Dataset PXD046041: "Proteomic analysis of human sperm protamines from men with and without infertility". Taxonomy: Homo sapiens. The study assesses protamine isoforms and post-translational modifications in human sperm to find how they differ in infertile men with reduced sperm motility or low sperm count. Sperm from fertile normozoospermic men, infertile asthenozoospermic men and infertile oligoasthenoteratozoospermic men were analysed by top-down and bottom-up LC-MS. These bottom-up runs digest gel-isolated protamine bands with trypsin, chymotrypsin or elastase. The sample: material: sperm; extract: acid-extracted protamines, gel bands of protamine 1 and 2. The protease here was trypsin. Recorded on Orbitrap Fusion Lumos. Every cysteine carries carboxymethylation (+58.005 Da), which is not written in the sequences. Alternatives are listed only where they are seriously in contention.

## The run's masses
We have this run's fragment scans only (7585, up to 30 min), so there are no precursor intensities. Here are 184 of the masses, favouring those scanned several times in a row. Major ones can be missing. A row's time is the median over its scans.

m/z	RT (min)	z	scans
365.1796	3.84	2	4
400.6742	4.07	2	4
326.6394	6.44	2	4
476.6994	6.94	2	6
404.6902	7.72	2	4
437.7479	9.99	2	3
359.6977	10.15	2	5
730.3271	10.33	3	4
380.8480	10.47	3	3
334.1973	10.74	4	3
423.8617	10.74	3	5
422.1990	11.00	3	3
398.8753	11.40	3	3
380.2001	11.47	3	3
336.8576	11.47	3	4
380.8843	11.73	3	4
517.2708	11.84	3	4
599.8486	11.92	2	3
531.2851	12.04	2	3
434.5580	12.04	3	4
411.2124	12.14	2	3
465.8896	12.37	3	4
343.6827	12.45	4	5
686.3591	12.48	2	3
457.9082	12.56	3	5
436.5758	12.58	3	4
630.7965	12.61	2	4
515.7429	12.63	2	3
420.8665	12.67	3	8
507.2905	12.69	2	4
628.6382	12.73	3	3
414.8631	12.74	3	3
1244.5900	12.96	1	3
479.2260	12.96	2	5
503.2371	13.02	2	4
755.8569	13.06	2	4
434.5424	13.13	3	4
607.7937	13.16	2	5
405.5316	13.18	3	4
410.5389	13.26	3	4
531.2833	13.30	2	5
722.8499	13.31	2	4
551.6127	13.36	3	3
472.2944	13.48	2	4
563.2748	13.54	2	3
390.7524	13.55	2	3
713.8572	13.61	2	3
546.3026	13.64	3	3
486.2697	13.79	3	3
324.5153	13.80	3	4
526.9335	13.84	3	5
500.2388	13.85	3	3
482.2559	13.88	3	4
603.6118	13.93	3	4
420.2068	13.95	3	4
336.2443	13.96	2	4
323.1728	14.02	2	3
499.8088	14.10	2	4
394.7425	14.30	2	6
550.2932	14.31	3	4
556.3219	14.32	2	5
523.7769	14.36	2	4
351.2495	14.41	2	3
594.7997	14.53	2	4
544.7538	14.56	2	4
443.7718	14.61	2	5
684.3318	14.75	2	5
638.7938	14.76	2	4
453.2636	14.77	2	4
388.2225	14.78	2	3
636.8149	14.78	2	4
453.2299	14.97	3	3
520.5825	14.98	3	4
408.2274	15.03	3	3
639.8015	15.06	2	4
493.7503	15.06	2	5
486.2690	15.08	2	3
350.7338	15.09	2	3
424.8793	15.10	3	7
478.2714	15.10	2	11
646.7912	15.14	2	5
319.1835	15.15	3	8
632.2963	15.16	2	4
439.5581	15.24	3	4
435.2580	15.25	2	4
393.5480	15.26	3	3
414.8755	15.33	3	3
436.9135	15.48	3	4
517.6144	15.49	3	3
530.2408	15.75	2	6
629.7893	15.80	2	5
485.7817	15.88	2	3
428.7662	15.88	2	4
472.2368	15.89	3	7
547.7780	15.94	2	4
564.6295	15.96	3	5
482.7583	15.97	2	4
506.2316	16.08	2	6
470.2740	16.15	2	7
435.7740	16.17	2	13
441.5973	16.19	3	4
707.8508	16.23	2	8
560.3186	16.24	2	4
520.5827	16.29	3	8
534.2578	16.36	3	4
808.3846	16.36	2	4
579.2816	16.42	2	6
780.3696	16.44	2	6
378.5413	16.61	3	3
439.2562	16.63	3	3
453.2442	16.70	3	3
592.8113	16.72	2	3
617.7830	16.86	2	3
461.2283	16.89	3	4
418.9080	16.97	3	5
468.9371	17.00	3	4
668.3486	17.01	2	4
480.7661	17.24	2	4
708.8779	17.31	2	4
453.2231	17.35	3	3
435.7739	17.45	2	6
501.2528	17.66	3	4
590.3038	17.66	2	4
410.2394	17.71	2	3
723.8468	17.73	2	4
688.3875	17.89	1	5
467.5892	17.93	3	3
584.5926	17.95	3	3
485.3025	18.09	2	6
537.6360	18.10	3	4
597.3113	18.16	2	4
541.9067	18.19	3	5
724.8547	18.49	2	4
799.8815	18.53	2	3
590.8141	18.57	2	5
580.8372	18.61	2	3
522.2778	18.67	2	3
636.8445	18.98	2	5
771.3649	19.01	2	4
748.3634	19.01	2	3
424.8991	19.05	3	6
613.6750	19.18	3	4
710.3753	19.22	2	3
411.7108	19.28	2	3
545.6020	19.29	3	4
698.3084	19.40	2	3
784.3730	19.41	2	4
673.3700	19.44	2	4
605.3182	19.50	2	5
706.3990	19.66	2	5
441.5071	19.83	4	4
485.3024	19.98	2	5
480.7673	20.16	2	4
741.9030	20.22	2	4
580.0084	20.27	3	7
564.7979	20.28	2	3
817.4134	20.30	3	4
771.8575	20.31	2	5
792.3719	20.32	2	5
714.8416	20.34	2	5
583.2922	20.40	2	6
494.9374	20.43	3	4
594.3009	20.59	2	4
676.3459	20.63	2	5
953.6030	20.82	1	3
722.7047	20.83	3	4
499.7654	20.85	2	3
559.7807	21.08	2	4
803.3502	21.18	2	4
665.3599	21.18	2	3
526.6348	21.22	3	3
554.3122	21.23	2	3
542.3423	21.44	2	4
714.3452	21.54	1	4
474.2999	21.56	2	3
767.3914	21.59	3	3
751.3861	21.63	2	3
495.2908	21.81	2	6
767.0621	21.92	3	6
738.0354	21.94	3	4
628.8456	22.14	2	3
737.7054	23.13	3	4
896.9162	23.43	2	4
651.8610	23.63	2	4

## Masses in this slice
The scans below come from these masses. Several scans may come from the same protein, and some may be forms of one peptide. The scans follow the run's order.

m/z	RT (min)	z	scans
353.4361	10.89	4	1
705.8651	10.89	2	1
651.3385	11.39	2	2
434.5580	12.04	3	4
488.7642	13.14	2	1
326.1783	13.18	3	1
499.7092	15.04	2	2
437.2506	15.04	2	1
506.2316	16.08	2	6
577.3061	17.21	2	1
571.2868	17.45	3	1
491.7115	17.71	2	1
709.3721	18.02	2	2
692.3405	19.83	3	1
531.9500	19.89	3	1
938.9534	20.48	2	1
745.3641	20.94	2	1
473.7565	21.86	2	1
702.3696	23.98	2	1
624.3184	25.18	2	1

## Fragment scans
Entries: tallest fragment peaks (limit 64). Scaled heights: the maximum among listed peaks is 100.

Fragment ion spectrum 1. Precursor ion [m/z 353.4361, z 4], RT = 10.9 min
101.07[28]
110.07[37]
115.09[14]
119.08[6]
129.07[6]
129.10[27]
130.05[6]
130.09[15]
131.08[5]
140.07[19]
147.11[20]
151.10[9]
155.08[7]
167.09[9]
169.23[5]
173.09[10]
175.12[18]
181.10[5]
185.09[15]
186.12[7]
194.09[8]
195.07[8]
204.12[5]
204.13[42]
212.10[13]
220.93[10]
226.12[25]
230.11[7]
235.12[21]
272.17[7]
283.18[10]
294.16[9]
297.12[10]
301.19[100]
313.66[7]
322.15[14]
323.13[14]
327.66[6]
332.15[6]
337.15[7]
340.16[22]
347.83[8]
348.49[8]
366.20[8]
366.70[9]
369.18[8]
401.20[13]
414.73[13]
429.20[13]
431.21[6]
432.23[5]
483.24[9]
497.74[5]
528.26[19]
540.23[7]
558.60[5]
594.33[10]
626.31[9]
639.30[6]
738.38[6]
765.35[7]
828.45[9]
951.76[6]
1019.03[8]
Candidates:
1. QTQPQPHGHVPGK - 0.99
From: IQ domain-containing protein N (IQCN, Q9H0B3)
Fragment matches:
301.19	y3
204.13	y2
110.07	imm. H
101.07	a1
129.10	y1-H2O
226.12	QP internal
340.16	b3-H2O
235.12	PH internal
147.11	y1
528.26	PHGHV internal
130.09	y1-NH3
414.73	y8++
429.20	b8-NH3++
212.10	b2-H2O
283.18	y3-H2O
594.33	y6
151.10	y3++
294.16	GHV internal
828.45	y8
366.20	y7++
155.08	PG internal
186.12	y2-H2O
230.11	b2
431.21	HGHV internal
332.15	HGH internal

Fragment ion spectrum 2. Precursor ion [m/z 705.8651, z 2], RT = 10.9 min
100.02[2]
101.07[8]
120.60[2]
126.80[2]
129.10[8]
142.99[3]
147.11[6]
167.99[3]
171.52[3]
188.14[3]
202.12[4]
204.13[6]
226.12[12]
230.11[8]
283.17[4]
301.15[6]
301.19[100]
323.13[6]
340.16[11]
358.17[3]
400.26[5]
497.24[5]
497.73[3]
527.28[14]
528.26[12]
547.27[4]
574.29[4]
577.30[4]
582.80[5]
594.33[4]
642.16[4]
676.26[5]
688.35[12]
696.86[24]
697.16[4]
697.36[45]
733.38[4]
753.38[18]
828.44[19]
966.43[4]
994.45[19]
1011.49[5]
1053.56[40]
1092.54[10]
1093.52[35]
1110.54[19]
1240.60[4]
The same neutral mass as scan 1, at another charge and at about the same time. The peaks in common include scan 1's b2, y1, y2, y3, y6 and y8.
Candidates:
1. QTQPQPHGHVPGK - 0.99
From: IQ domain-containing protein N (IQCN, Q9H0B3)
Fragment matches:
301.19	y3
1053.56	y10
1093.52	b10-NH3
696.86	precursor-H2O++
994.45	b9-NH3
828.44	y8
1110.54	b10
527.28	y10++
528.26	PHGHV internal
226.12	QP internal
340.16	b3-H2O
1092.54	b10-H2O
101.07	a1
129.10	y1-H2O
230.11	b2
204.13	y2
147.11	y1
1011.49	b9
400.26	y4
582.80	y11-NH3++
497.24	b9-H2O++
283.17	y3-H2O
594.33	y6
577.30	y6-NH3
202.12	a2
497.73	b9-NH3++
358.17	b3

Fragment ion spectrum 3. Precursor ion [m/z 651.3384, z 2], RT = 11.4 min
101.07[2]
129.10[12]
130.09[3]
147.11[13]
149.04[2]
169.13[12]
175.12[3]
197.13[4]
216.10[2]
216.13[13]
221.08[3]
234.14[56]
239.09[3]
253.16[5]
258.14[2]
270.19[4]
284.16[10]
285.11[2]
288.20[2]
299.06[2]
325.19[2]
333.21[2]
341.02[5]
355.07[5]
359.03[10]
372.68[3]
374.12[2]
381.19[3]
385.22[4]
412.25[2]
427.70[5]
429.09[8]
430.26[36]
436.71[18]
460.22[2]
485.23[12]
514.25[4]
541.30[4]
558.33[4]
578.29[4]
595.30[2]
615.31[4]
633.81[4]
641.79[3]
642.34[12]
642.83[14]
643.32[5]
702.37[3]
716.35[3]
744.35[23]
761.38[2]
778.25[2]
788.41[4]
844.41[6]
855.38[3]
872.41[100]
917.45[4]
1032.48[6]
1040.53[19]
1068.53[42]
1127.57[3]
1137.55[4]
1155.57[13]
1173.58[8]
Candidates:
1. LRDETEQPVSK - 0.99
From: TP53-target gene 5 protein (TP53TG5, Q9Y2B4)
Fragment matches:
872.41	b7
234.14	y2
1068.53	b9
430.26	y4
744.35	b6
1040.53	a9
436.71	b7++
147.11	y1
1155.57	b10
216.13	y2-H2O
129.10	y1-H2O
485.23	b8++
169.13	PV-CO internal
642.34	precursor-H2O++
284.16	PVS internal
844.41	a7
1032.48	y9
253.16	b2-NH3
427.70	b7-H2O++
788.41	y7
270.19	b2
541.30	y5-NH3
615.31	b5
917.45	y8
197.13	PV internal
514.25	b4
558.33	y5
385.22	b3
578.29	b10++
1137.55	b10-H2O
372.68	b6++
130.09	y1-NH3
716.35	a6
855.38	b7-NH3
1127.57	a10
333.21	y3
101.07	imm. Q
412.25	y4-H2O
325.19	QPV internal

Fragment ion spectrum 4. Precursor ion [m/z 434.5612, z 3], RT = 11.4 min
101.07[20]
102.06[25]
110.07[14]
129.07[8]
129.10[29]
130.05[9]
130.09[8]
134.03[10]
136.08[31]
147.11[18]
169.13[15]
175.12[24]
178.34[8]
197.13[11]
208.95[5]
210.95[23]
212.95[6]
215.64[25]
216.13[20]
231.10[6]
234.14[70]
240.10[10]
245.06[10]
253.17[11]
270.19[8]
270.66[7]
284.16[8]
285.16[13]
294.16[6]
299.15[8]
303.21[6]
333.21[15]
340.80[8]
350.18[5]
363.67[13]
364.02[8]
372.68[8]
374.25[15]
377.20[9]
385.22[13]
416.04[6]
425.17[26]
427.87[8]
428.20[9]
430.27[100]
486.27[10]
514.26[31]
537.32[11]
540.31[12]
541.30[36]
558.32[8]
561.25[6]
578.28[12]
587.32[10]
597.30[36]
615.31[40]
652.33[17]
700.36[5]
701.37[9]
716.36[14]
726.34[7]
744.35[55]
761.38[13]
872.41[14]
The same neutral mass as scan 3, at another charge and at about the same time. Shared peaks include scan 3's b6++, b7, b10++, y1, y2, y3, y4 and y5.
Candidates:
1. LRDETEQPVSK - 0.99
From: TP53-target gene 5 protein (TP53TG5, Q9Y2B4)
Fragment matches:
430.27	y4
234.14	y2
744.35	b6
615.31	b5
597.30	b5-H2O
541.30	y5-NH3
514.26	b4
129.10	y1-H2O
215.64	y4++
102.06	imm. E
101.07	imm. Q
216.13	y2-H2O
147.11	y1
333.21	y3
169.13	PV-CO internal
716.36	a6
872.41	b7
363.67	b6-H2O++
385.22	b3
540.31	y5-H2O
578.28	b10++
253.17	b2-NH3
197.13	PV internal
587.32	a5
486.27	a4
372.68	b6++
299.15	b5-H2O++
130.09	y1-NH3
558.32	y5
270.19	b2
284.16	PVS internal
270.66	y5-H2O++
726.34	b6-H2O
231.10	ET internal

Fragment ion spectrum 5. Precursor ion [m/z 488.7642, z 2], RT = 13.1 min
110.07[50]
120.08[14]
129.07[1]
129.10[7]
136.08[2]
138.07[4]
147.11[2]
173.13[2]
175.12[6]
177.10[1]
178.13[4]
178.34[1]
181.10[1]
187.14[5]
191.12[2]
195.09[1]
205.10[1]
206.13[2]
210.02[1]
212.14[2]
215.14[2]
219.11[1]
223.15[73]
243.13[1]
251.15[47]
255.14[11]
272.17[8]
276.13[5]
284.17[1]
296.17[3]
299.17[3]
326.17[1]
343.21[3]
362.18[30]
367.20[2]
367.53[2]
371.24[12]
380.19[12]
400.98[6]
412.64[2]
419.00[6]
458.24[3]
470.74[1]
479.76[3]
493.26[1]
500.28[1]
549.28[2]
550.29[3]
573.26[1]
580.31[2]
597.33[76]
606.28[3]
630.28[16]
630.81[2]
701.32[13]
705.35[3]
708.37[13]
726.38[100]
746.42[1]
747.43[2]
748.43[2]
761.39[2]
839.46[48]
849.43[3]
Candidates:
1. HIEPEVPR - 0.99
From: TP53-target gene 5 protein (TP53TG5, Q9Y2B4)
Fragment matches:
726.38	y6
597.33	y5
223.15	a2
110.07	imm. H
839.46	y7
251.15	b2
362.18	b3-H2O
708.37	y6-H2O
380.19	b3
371.24	y3
255.14	y2-NH3
272.17	y2
175.12	y1
299.17	y5++
479.76	precursor-H2O++
705.35	b6
606.28	b5
215.14	IE-CO internal
580.31	y5-NH3
326.17	PEV internal
243.13	IE internal
500.28	y4

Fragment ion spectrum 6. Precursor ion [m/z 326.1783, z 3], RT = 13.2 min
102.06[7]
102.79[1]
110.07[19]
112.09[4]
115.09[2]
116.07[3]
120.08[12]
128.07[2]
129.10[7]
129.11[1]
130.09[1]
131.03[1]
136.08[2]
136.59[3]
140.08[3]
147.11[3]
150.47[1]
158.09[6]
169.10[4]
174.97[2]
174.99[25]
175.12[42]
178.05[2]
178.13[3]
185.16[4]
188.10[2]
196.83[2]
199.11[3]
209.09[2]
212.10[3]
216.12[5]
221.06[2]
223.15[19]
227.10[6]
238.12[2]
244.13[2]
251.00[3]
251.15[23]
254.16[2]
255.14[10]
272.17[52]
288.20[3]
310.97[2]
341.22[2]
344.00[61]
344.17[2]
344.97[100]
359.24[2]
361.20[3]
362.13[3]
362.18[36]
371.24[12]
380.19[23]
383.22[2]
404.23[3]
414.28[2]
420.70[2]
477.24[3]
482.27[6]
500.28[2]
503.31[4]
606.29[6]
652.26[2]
Same neutral mass as scan 5, in a different charge state and at about the same time. Recurring here: scan 5's b2, b3, b5, y1, y2, y3 and y4.
Candidates:
1. HIEPEVPR - 0.99
From: TP53-target gene 5 protein (TP53TG5, Q9Y2B4)
Fragment matches:
272.17	y2
175.12	y1
362.18	b3-H2O
380.19	b3
251.15	b2
110.07	imm. H
223.15	a2
371.24	y3
255.14	y2-NH3
102.06	imm. E
482.27	y4-H2O
227.10	EP internal
606.29	b5
158.09	y1-NH3
112.09	imm. R-NH3
477.24	b4
136.59	y2++
199.11	EP-CO internal
500.28	y4
254.16	y2-H2O
209.09	EP-H2O internal
344.17	b6-H2O++

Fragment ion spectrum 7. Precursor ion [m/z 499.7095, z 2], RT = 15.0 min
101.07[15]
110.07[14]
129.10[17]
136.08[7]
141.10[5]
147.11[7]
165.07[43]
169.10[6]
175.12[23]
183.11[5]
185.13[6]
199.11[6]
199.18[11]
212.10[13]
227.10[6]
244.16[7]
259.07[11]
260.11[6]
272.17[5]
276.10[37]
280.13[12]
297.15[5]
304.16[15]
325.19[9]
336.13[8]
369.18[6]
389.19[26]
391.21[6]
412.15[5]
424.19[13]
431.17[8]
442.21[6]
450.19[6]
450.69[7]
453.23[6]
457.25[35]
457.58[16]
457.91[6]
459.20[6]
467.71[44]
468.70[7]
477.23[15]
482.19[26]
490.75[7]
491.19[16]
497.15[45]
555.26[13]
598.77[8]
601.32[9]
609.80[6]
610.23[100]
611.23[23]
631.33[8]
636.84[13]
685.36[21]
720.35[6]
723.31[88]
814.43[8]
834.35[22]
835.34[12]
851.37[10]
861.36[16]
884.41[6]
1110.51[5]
Candidates:
1. M(ox)QIICCR - 0.99
From: Acrosomal protein SP-10 (ACRV1, P26436)
Fragment matches:
610.23	y4
723.31	y5
497.15	y3
467.71	precursor-CH4SO++
276.10	b2
389.19	b3
175.12	y1
834.35	y6-NH3
491.19	precursor-NH3++
101.07	imm. Q
212.10	b2-CH4SO
259.07	b2-NH3
851.37	y6
325.19	b3-CH4SO
336.13	y2

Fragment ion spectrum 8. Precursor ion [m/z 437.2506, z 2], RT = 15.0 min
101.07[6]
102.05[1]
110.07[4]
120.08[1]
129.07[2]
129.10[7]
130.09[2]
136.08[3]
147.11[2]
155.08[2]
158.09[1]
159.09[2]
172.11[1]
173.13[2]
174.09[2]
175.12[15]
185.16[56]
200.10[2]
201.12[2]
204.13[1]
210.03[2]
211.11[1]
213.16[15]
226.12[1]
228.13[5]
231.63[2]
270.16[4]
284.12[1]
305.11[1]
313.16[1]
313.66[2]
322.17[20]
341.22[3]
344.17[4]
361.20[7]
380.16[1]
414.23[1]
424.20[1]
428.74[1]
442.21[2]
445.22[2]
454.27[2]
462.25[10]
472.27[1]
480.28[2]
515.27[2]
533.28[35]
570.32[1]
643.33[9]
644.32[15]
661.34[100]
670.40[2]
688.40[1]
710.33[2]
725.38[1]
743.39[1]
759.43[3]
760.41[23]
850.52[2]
Candidates:
1. IVQATWR - 0.99
From: IQ domain-containing protein N (IQCN, Q9H0B3)
Fragment matches:
661.34	y5
185.16	a2
533.28	y4
760.41	y6
322.17	y5-H2O++
213.16	b2
175.12	y1
644.32	y5-NH3
462.25	y3
643.33	y5-H2O
361.20	y2
101.07	imm. Q
228.13	VQ internal
344.17	y2-NH3
341.22	b3
159.09	imm. W
515.27	y4-H2O
445.22	y3-NH3
200.10	QA internal
158.09	y1-NH3
743.39	y6-NH3
172.11	QA-CO internal

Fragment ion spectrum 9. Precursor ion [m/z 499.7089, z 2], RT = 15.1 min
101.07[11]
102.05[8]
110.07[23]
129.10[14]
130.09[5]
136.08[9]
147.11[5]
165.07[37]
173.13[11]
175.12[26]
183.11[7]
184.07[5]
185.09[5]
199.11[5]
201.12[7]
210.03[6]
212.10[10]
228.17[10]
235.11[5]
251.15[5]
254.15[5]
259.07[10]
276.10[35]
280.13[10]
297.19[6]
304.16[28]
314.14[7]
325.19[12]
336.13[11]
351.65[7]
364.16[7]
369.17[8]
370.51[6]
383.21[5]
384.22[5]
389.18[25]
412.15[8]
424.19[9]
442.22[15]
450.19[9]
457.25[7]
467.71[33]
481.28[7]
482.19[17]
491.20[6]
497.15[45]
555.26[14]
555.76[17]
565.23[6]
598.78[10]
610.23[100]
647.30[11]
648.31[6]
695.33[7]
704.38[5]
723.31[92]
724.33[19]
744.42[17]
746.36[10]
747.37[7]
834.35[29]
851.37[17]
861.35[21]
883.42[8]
Same precursor as scan 7 and at about the same time. The peaks in common include scan 7's b2, b3, y1, y2, y3, y4, y5 and y6.
Candidates:
1. M(ox)QIICCR - 0.99
From: Acrosomal protein SP-10 (ACRV1, P26436)
Fragment matches:
610.23	y4
723.31	y5
497.15	y3
276.10	b2
467.71	precursor-CH4SO++
834.35	y6-NH3
175.12	y1
389.18	b3
851.37	y6
325.19	b3-CH4SO
101.07	imm. Q
336.13	y2
212.10	b2-CH4SO
259.07	b2-NH3

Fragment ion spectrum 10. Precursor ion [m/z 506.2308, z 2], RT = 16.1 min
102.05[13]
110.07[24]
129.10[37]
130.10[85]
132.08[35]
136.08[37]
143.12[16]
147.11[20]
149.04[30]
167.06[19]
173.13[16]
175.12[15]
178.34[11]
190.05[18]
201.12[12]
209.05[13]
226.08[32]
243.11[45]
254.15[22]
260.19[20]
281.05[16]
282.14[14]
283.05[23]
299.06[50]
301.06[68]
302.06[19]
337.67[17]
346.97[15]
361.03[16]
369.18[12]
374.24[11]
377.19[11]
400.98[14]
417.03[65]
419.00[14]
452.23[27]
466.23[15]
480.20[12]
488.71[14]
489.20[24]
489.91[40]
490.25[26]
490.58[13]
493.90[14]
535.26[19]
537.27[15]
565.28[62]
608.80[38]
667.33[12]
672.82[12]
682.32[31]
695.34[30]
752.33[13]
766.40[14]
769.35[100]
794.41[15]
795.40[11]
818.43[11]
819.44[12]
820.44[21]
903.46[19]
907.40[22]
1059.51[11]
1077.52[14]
Candidates:
1. NQSFCNKI - 0.99
From: Acrosomal protein SP-10 (ACRV1, P26436)
Fragment matches:
769.35	y6
243.11	b2
226.08	b2-NH3
682.32	y5
260.19	y2
535.26	y4
752.33	y6-NH3
374.24	y3

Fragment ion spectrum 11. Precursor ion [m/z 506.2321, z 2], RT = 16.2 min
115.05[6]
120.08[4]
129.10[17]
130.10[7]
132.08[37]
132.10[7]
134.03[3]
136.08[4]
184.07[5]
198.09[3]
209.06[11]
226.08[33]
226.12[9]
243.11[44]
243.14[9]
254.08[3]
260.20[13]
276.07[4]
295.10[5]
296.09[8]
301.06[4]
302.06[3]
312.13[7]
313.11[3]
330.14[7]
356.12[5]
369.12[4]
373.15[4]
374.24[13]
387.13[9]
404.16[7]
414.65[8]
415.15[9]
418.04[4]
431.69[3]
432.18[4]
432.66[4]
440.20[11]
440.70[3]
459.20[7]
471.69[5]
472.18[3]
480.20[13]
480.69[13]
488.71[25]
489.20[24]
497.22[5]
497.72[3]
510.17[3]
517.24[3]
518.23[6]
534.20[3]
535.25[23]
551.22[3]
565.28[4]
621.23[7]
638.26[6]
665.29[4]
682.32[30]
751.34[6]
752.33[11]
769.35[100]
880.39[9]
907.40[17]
The same precursor as scan 10 and at about the same time. Shared peaks include scan 10's b2, y2, y3, y4, y5 and y6.
Candidates:
1. NQSFCNKI - 0.99
From: Acrosomal protein SP-10 (ACRV1, P26436)
Fragment matches:
769.35	y6
243.11	b2
226.08	b2-NH3
682.32	y5
535.25	y4
374.24	y3
260.20	y2
440.20	y7-H2O++
243.14	NK internal
880.39	y7-NH3
459.20	b4-H2O
132.10	y1
404.16	CNK internal
330.14	b3
312.13	b3-H2O
751.34	y6-H2O
518.23	y4-NH3
497.22	precursor-H2O++
120.08	imm. F
665.29	y5-NH3
276.07	CN internal
551.22	FCNK internal
517.24	y4-H2O
440.70	y7-NH3++
313.11	b3-NH3
510.17	SFCN internal
497.72	precursor-NH3++

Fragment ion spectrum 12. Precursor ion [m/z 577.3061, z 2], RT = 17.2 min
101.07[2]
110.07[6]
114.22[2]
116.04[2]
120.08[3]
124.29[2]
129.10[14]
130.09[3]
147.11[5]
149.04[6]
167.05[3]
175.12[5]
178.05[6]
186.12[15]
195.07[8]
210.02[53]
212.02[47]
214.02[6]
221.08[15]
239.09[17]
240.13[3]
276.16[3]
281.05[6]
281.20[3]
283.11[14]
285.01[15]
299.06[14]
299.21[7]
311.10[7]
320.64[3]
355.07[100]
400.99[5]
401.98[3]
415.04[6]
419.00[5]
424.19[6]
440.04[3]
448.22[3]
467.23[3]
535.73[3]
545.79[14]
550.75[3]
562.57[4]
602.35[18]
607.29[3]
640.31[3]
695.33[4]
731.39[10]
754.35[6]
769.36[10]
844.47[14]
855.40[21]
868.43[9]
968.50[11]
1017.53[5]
Candidates:
1. GKITFCTGIR - 0.90
From: 26S proteasome non-ATPase regulatory subunit 4 (PSMD4, P55036)
Fragment matches:
855.40	y7
186.12	b2
968.50	y8
299.21	b3
754.35	y6
175.12	y1
120.08	imm. F
607.29	y5
281.20	b3-H2O

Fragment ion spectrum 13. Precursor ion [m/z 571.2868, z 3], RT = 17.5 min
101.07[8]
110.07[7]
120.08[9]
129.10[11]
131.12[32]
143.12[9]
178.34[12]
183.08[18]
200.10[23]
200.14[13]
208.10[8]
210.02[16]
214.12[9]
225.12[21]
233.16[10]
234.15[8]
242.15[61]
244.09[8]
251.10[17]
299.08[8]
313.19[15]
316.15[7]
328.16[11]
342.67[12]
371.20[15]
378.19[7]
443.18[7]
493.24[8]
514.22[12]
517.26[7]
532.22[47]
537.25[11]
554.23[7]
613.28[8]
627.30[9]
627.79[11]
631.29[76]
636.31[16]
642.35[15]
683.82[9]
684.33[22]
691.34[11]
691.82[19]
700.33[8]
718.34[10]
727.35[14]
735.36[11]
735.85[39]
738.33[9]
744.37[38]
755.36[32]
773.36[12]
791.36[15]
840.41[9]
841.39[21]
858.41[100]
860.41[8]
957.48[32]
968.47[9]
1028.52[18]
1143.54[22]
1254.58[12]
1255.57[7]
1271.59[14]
Candidates:
1. LQAQQDAVNIVCHSK - 0.99
From: 26S proteasome non-ATPase regulatory subunit 4 (PSMD4, P55036)
Fragment matches:
858.41	y7
631.29	y5
242.15	b2
532.22	y4
735.85	y13++
744.37	y6
755.36	b7
957.48	y8
200.10	QA internal
1143.54	y10
684.33	b6
841.39	y7-NH3
225.12	b2-NH3
691.82	y12-NH3++
1028.52	y9
636.31	y11++
791.36	y14-NH3++
371.20	y3
313.19	b3
727.35	y6-NH3
1271.59	y11
1254.58	y11-NH3
328.16	QAQ internal
691.34	y12-H2O++
129.10	y1-H2O
627.79	y11-NH3++
627.30	y11-H2O++
840.41	y7-H2O
738.33	b7-NH3
214.12	VN internal
968.47	b9
299.08	CH internal
101.07	imm. Q
244.09	QD internal
700.33	y12++
613.28	y5-H2O
234.15	y2
443.18	AQQD internal
110.07	imm. H
316.15	y5++

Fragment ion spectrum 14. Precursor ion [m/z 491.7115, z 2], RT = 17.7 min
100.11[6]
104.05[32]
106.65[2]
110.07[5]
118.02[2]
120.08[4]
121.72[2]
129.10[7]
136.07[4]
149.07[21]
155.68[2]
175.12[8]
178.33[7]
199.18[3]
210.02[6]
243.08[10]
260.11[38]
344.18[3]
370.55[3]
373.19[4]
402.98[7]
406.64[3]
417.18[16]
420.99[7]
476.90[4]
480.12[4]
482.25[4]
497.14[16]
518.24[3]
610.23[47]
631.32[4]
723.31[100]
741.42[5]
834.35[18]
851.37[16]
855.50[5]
Relative to scan 9, the neutral mass is about 15.99 Da lighter. Shared peaks include that scan's y1, y3, y4, y5 and y6. Shifted by that mass: that scan's b2 to 260.11, b3 to 373.19.
Candidates:
1. MQIICCR - 0.99
From: Acrosomal protein SP-10 (ACRV1, P26436)
Fragment matches:
723.31	y5
610.23	y4
260.11	b2
104.05	imm. M
834.35	y6-NH3
851.37	y6
497.14	y3
243.08	b2-NH3
175.12	y1
480.12	y3-NH3
373.19	b3

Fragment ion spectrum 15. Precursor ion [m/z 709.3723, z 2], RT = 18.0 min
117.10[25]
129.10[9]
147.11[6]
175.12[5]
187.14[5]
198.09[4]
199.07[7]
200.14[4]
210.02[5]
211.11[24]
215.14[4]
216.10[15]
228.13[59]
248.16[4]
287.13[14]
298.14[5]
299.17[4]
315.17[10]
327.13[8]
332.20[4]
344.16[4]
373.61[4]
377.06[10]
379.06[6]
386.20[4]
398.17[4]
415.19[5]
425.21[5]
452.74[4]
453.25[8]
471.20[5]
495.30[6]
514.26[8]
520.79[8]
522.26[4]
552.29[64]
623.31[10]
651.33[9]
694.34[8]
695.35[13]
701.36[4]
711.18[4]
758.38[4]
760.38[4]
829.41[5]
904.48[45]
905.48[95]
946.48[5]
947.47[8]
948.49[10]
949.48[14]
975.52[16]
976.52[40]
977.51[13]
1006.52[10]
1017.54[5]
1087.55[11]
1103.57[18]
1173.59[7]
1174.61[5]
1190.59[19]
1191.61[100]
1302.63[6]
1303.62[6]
Candidates:
1. VQSQAPLATCLTK - 0.99
From: IQ domain-containing protein N (IQCN, Q9H0B3)
Fragment matches:
552.29	y10++
228.13	b2
904.48	y8
211.11	b2-NH3
1103.57	y10
975.52	y9
287.13	SQA internal
315.17	b3
623.31	y5
651.33	y12-NH3++
129.10	y1-H2O
514.26	b5
694.34	y6
1173.59	y11-NH3
147.11	y1
298.14	b3-NH3
415.19	QSQA internal
425.21	b4-H2O
344.16	QSQ internal
522.26	y4
248.16	y2
452.74	y8++
200.14	a2

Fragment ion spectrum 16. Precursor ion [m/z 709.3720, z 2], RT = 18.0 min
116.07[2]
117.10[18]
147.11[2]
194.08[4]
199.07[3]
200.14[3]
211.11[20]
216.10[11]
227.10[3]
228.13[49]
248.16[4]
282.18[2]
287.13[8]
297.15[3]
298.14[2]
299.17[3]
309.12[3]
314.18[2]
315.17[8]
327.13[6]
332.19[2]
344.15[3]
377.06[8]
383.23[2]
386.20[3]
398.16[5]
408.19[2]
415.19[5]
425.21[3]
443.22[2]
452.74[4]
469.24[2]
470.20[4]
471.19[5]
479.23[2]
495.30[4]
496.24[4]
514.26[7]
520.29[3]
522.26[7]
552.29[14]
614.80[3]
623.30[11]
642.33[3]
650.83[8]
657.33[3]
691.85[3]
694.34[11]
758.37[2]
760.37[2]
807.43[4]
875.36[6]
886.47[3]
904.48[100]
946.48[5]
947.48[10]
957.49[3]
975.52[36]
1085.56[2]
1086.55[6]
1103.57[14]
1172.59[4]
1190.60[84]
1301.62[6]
The same precursor as scan 15 and at about the same time. Shared peaks include scan 15's y4, y5, y6, y8, y8++, y9, y10 and y10++.
Candidates:
1. VQSQAPLATCLTK - 0.99
From: IQ domain-containing protein N (IQCN, Q9H0B3)
Fragment matches:
904.48	y8
1190.60	y11
228.13	b2
975.52	y9
211.11	b2-NH3
552.29	y10++
1103.57	y10
623.30	y5
216.10	QS internal
694.34	y6
287.13	SQA internal
650.83	y12-H2O++
315.17	b3
514.26	b5
522.26	y4
1086.55	y10-NH3
415.19	QSQA internal
1172.59	y11-H2O
452.74	y8++
248.16	y2
807.43	y7
496.24	b5-H2O
657.33	PLATCL internal
200.14	a2
886.47	y8-H2O
297.15	b3-H2O
425.21	b4-H2O
344.15	QSQ internal
147.11	y1
298.14	b3-NH3
443.22	b4
282.18	APL internal
383.23	PLAT internal
1085.56	y10-H2O

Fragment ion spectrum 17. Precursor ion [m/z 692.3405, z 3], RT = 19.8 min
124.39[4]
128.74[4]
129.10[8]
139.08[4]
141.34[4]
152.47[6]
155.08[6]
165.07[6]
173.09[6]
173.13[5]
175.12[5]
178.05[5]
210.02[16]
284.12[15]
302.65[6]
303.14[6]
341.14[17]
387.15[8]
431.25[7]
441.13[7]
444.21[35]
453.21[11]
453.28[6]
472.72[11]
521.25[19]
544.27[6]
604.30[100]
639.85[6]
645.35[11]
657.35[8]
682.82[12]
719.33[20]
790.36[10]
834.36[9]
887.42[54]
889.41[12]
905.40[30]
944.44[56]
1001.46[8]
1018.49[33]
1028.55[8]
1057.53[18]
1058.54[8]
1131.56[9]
Candidates:
1. SCLKNTEALLGPADPSASSR - 0.90
From: IQ domain-containing protein N (IQCN, Q9H0B3)
Fragment matches:
604.30	y6
944.44	y10
887.42	y9
444.21	y9++
1018.49	b9
905.40	b8
719.33	y7
1057.53	y11
341.14	GPAD internal
284.12	PAD internal
472.72	y10++
453.21	b8++
790.36	y8
834.36	b7
1131.56	b10
1001.46	b9-NH3
302.65	y6++
155.08	GP internal
175.12	y1

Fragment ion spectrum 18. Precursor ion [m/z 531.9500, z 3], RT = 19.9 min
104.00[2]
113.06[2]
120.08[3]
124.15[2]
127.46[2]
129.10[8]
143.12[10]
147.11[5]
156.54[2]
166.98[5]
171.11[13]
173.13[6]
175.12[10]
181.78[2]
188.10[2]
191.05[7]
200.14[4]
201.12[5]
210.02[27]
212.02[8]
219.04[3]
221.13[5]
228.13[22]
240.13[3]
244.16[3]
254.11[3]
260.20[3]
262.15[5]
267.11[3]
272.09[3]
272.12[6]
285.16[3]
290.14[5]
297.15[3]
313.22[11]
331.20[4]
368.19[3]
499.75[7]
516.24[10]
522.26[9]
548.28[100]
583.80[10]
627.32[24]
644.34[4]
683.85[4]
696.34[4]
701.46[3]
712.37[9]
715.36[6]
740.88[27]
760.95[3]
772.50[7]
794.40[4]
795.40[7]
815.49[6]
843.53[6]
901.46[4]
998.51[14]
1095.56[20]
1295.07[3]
Candidates:
1. LGGLSAPPWAKPEDR - 0.99
From: IQ domain-containing protein N (IQCN, Q9H0B3)
Fragment matches:
548.28	y9++
740.88	y14++
627.32	y11++
228.13	b3
1095.56	y9
998.51	y8
171.11	b2
175.12	y1
583.80	y10++
143.12	a2
516.24	y4
712.37	y13++
499.75	y8++
715.36	y6
173.13	LS-CO internal
201.12	LS internal
290.14	y2
901.46	y7
644.34	y5
683.85	y12++
200.14	a3

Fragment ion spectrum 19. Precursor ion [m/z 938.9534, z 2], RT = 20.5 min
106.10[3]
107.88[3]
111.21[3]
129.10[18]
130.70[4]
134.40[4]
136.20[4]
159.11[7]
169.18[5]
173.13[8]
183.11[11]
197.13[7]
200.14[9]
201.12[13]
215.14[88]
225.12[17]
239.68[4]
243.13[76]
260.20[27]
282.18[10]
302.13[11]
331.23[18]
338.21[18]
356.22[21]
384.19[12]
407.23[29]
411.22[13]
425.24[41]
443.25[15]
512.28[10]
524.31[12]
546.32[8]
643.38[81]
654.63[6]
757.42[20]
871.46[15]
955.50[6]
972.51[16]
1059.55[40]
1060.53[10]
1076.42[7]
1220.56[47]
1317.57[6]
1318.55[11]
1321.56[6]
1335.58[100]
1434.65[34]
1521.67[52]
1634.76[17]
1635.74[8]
Candidates:
1. EILSVDCSTNNPSQAKL - 0.99
From: Clusterin (CLU, P10909)
Fragment matches:
1335.58	y12
215.14	a2
643.38	y6
243.13	b2
1521.67	y14
1220.56	y11
425.24	b4-H2O
1059.55	y10
1434.65	y13
260.20	y2
356.22	b3
757.42	y7
331.23	y3
338.21	b3-H2O
225.12	b2-H2O
1634.76	y15
972.51	y9
443.25	b4
871.46	y8
201.12	LS internal
384.19	PSQA internal
524.31	b5-H2O
1318.55	y12-NH3
183.11	LS-H2O internal
302.13	SVD internal
512.28	PSQAK internal
200.14	AK internal
173.13	LS-CO internal
546.32	y5
955.50	y9-NH3
1317.57	y12-H2O

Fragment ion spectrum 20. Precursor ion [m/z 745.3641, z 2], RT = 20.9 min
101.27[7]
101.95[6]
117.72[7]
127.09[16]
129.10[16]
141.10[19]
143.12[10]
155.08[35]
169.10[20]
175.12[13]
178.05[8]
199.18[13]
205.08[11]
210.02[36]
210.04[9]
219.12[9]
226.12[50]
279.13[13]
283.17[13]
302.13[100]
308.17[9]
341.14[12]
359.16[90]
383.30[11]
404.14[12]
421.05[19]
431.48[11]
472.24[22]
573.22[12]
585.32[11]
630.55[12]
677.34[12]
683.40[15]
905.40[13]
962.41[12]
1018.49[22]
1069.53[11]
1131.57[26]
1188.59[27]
Against scan 17, this peptide measures about 585.29 Da lighter. Recurring here: that scan's b8, b9 and b10. Shifted by that mass: scan 17's y8 to 205.08 (y2 here), y9 to 302.13 (y3 here), y10 to 359.16 (y4 here), y11 to 472.24 (y5 here).
Candidates:
1. SCLKNTEALLGPAD - 0.90
From: IQ domain-containing protein N (IQCN, Q9H0B3)
Fragment matches:
302.13	y3
359.16	y4
226.12	GPA internal
155.08	GP internal
1188.59	b11
1131.57	b10
472.24	y5
1018.49	b9
169.10	PA internal
141.10	PA-CO internal
127.09	GP-CO internal
905.40	b8
341.14	y4-H2O
205.08	y2
585.32	y6

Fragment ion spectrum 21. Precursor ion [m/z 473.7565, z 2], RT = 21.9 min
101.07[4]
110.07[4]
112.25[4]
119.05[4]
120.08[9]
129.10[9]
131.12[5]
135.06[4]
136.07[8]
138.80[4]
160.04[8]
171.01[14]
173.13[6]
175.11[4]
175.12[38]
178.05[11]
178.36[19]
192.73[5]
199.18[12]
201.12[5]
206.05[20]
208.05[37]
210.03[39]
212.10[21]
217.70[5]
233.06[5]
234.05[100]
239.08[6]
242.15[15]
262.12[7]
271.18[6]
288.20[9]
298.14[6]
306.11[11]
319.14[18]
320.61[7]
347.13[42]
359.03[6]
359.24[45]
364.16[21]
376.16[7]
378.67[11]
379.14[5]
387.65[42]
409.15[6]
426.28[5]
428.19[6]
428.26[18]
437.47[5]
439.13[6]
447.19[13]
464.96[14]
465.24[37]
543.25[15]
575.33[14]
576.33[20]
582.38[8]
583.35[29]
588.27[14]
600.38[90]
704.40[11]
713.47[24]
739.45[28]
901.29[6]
Candidates: unidentified

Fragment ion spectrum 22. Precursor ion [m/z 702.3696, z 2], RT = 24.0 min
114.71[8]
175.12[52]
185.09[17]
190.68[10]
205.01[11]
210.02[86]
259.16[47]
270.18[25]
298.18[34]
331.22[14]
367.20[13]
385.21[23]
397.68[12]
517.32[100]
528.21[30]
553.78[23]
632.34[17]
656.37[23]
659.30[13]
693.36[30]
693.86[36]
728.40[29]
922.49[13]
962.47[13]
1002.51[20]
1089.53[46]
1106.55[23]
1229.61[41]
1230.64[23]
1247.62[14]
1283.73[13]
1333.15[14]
Candidates:
1. (ac)-AALSCLLDSVRR - 0.99
From: Outer dense fiber protein 1 (ODF1, Q14990)
Fragment matches:
517.32	y4
175.12	y1
1089.53	y9-NH3
1229.61	b11
693.86	precursor-NH3++
298.18	b3
693.36	precursor-H2O++
528.21	b5-H2O
728.40	y6-NH3
270.18	a3
553.78	y9++
1106.55	y9
385.21	b4
1002.51	y8-NH3
632.34	y5
185.09	b2
331.22	y2
367.20	b4-H2O
659.30	b6

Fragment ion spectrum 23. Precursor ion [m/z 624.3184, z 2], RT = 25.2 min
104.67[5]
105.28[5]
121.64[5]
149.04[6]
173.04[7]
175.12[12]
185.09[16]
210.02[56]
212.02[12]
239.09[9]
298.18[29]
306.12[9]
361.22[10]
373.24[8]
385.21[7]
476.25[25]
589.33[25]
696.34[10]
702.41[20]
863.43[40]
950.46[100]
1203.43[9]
Relative to scan 22, this peptide measures about 156.10 Da lighter. The peaks in common include that scan's b2, b3, b4 and y1. Moved by the same mass: scan 22's y4 to 361.22 (y3 here), y5 to 476.25 (y4 here), y9 to 950.46 (y8 here).
Candidates:
1. (ac)-AALSCLLDSVR - 0.99
From: Outer dense fiber protein 1 (ODF1, Q14990)
Fragment matches:
950.46	y8
863.43	y7
298.18	b3
476.25	y4
589.33	y5
702.41	y6
185.09	b2
175.12	y1
361.22	y3
385.21	b4

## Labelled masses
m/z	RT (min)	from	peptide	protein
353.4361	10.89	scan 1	QTQPQPHGHVPGK	IQCN
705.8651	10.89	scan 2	QTQPQPHGHVPGK	IQCN
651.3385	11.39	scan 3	LRDETEQPVSK	TP53TG5
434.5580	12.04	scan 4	LRDETEQPVSK	TP53TG5
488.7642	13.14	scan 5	HIEPEVPR	TP53TG5
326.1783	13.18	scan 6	HIEPEVPR	TP53TG5
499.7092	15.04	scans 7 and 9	M(ox)QIICCR	ACRV1
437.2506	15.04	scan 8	IVQATWR	IQCN
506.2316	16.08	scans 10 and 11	NQSFCNKI	ACRV1
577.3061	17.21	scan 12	GKITFCTGIR	PSMD4
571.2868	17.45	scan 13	LQAQQDAVNIVCHSK	PSMD4
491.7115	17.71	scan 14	MQIICCR	ACRV1
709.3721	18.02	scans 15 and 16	VQSQAPLATCLTK	IQCN
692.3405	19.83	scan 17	SCLKNTEALLGPADPSASSR	IQCN
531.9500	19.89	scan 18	LGGLSAPPWAKPEDR	IQCN
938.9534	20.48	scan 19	EILSVDCSTNNPSQAKL	CLU
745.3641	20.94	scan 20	SCLKNTEALLGPAD	IQCN
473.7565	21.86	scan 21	no label	-
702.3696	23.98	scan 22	(ac)-AALSCLLDSVRR	ODF1
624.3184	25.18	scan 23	(ac)-AALSCLLDSVR	ODF1

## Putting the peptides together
- Scans 1, 2, 8, 15, 16, 17, 18 and 20: 6 peptides of IQ domain-containing protein N (IQCN, Q9H0B3). These scans cover residues 729-741, 788-815, 1142-1148 and 1154-1173 of its 1180 residues.
- Scans 3, 4, 5 and 6: 2 peptides of TP53-target gene 5 protein (TP53TG5, Q9Y2B4). These scans cover residues 22-32 and 154-161 of its 290 residues.
- Scans 7, 9, 10, 11 and 14: 2 peptides of Acrosomal protein SP-10 (ACRV1, P26436). These scans cover residues 251-265 of its 265 residues.
- Scans 12 and 13: 2 peptides of 26S proteasome non-ATPase regulatory subunit 4 (PSMD4, P55036). These scans cover residues 26-40 and 82-91 of its 377 residues.
- Scans 22 and 23: 2 peptides of Outer dense fiber protein 1 (ODF1, Q14990). These scans cover residues 2-13 of its 250 residues.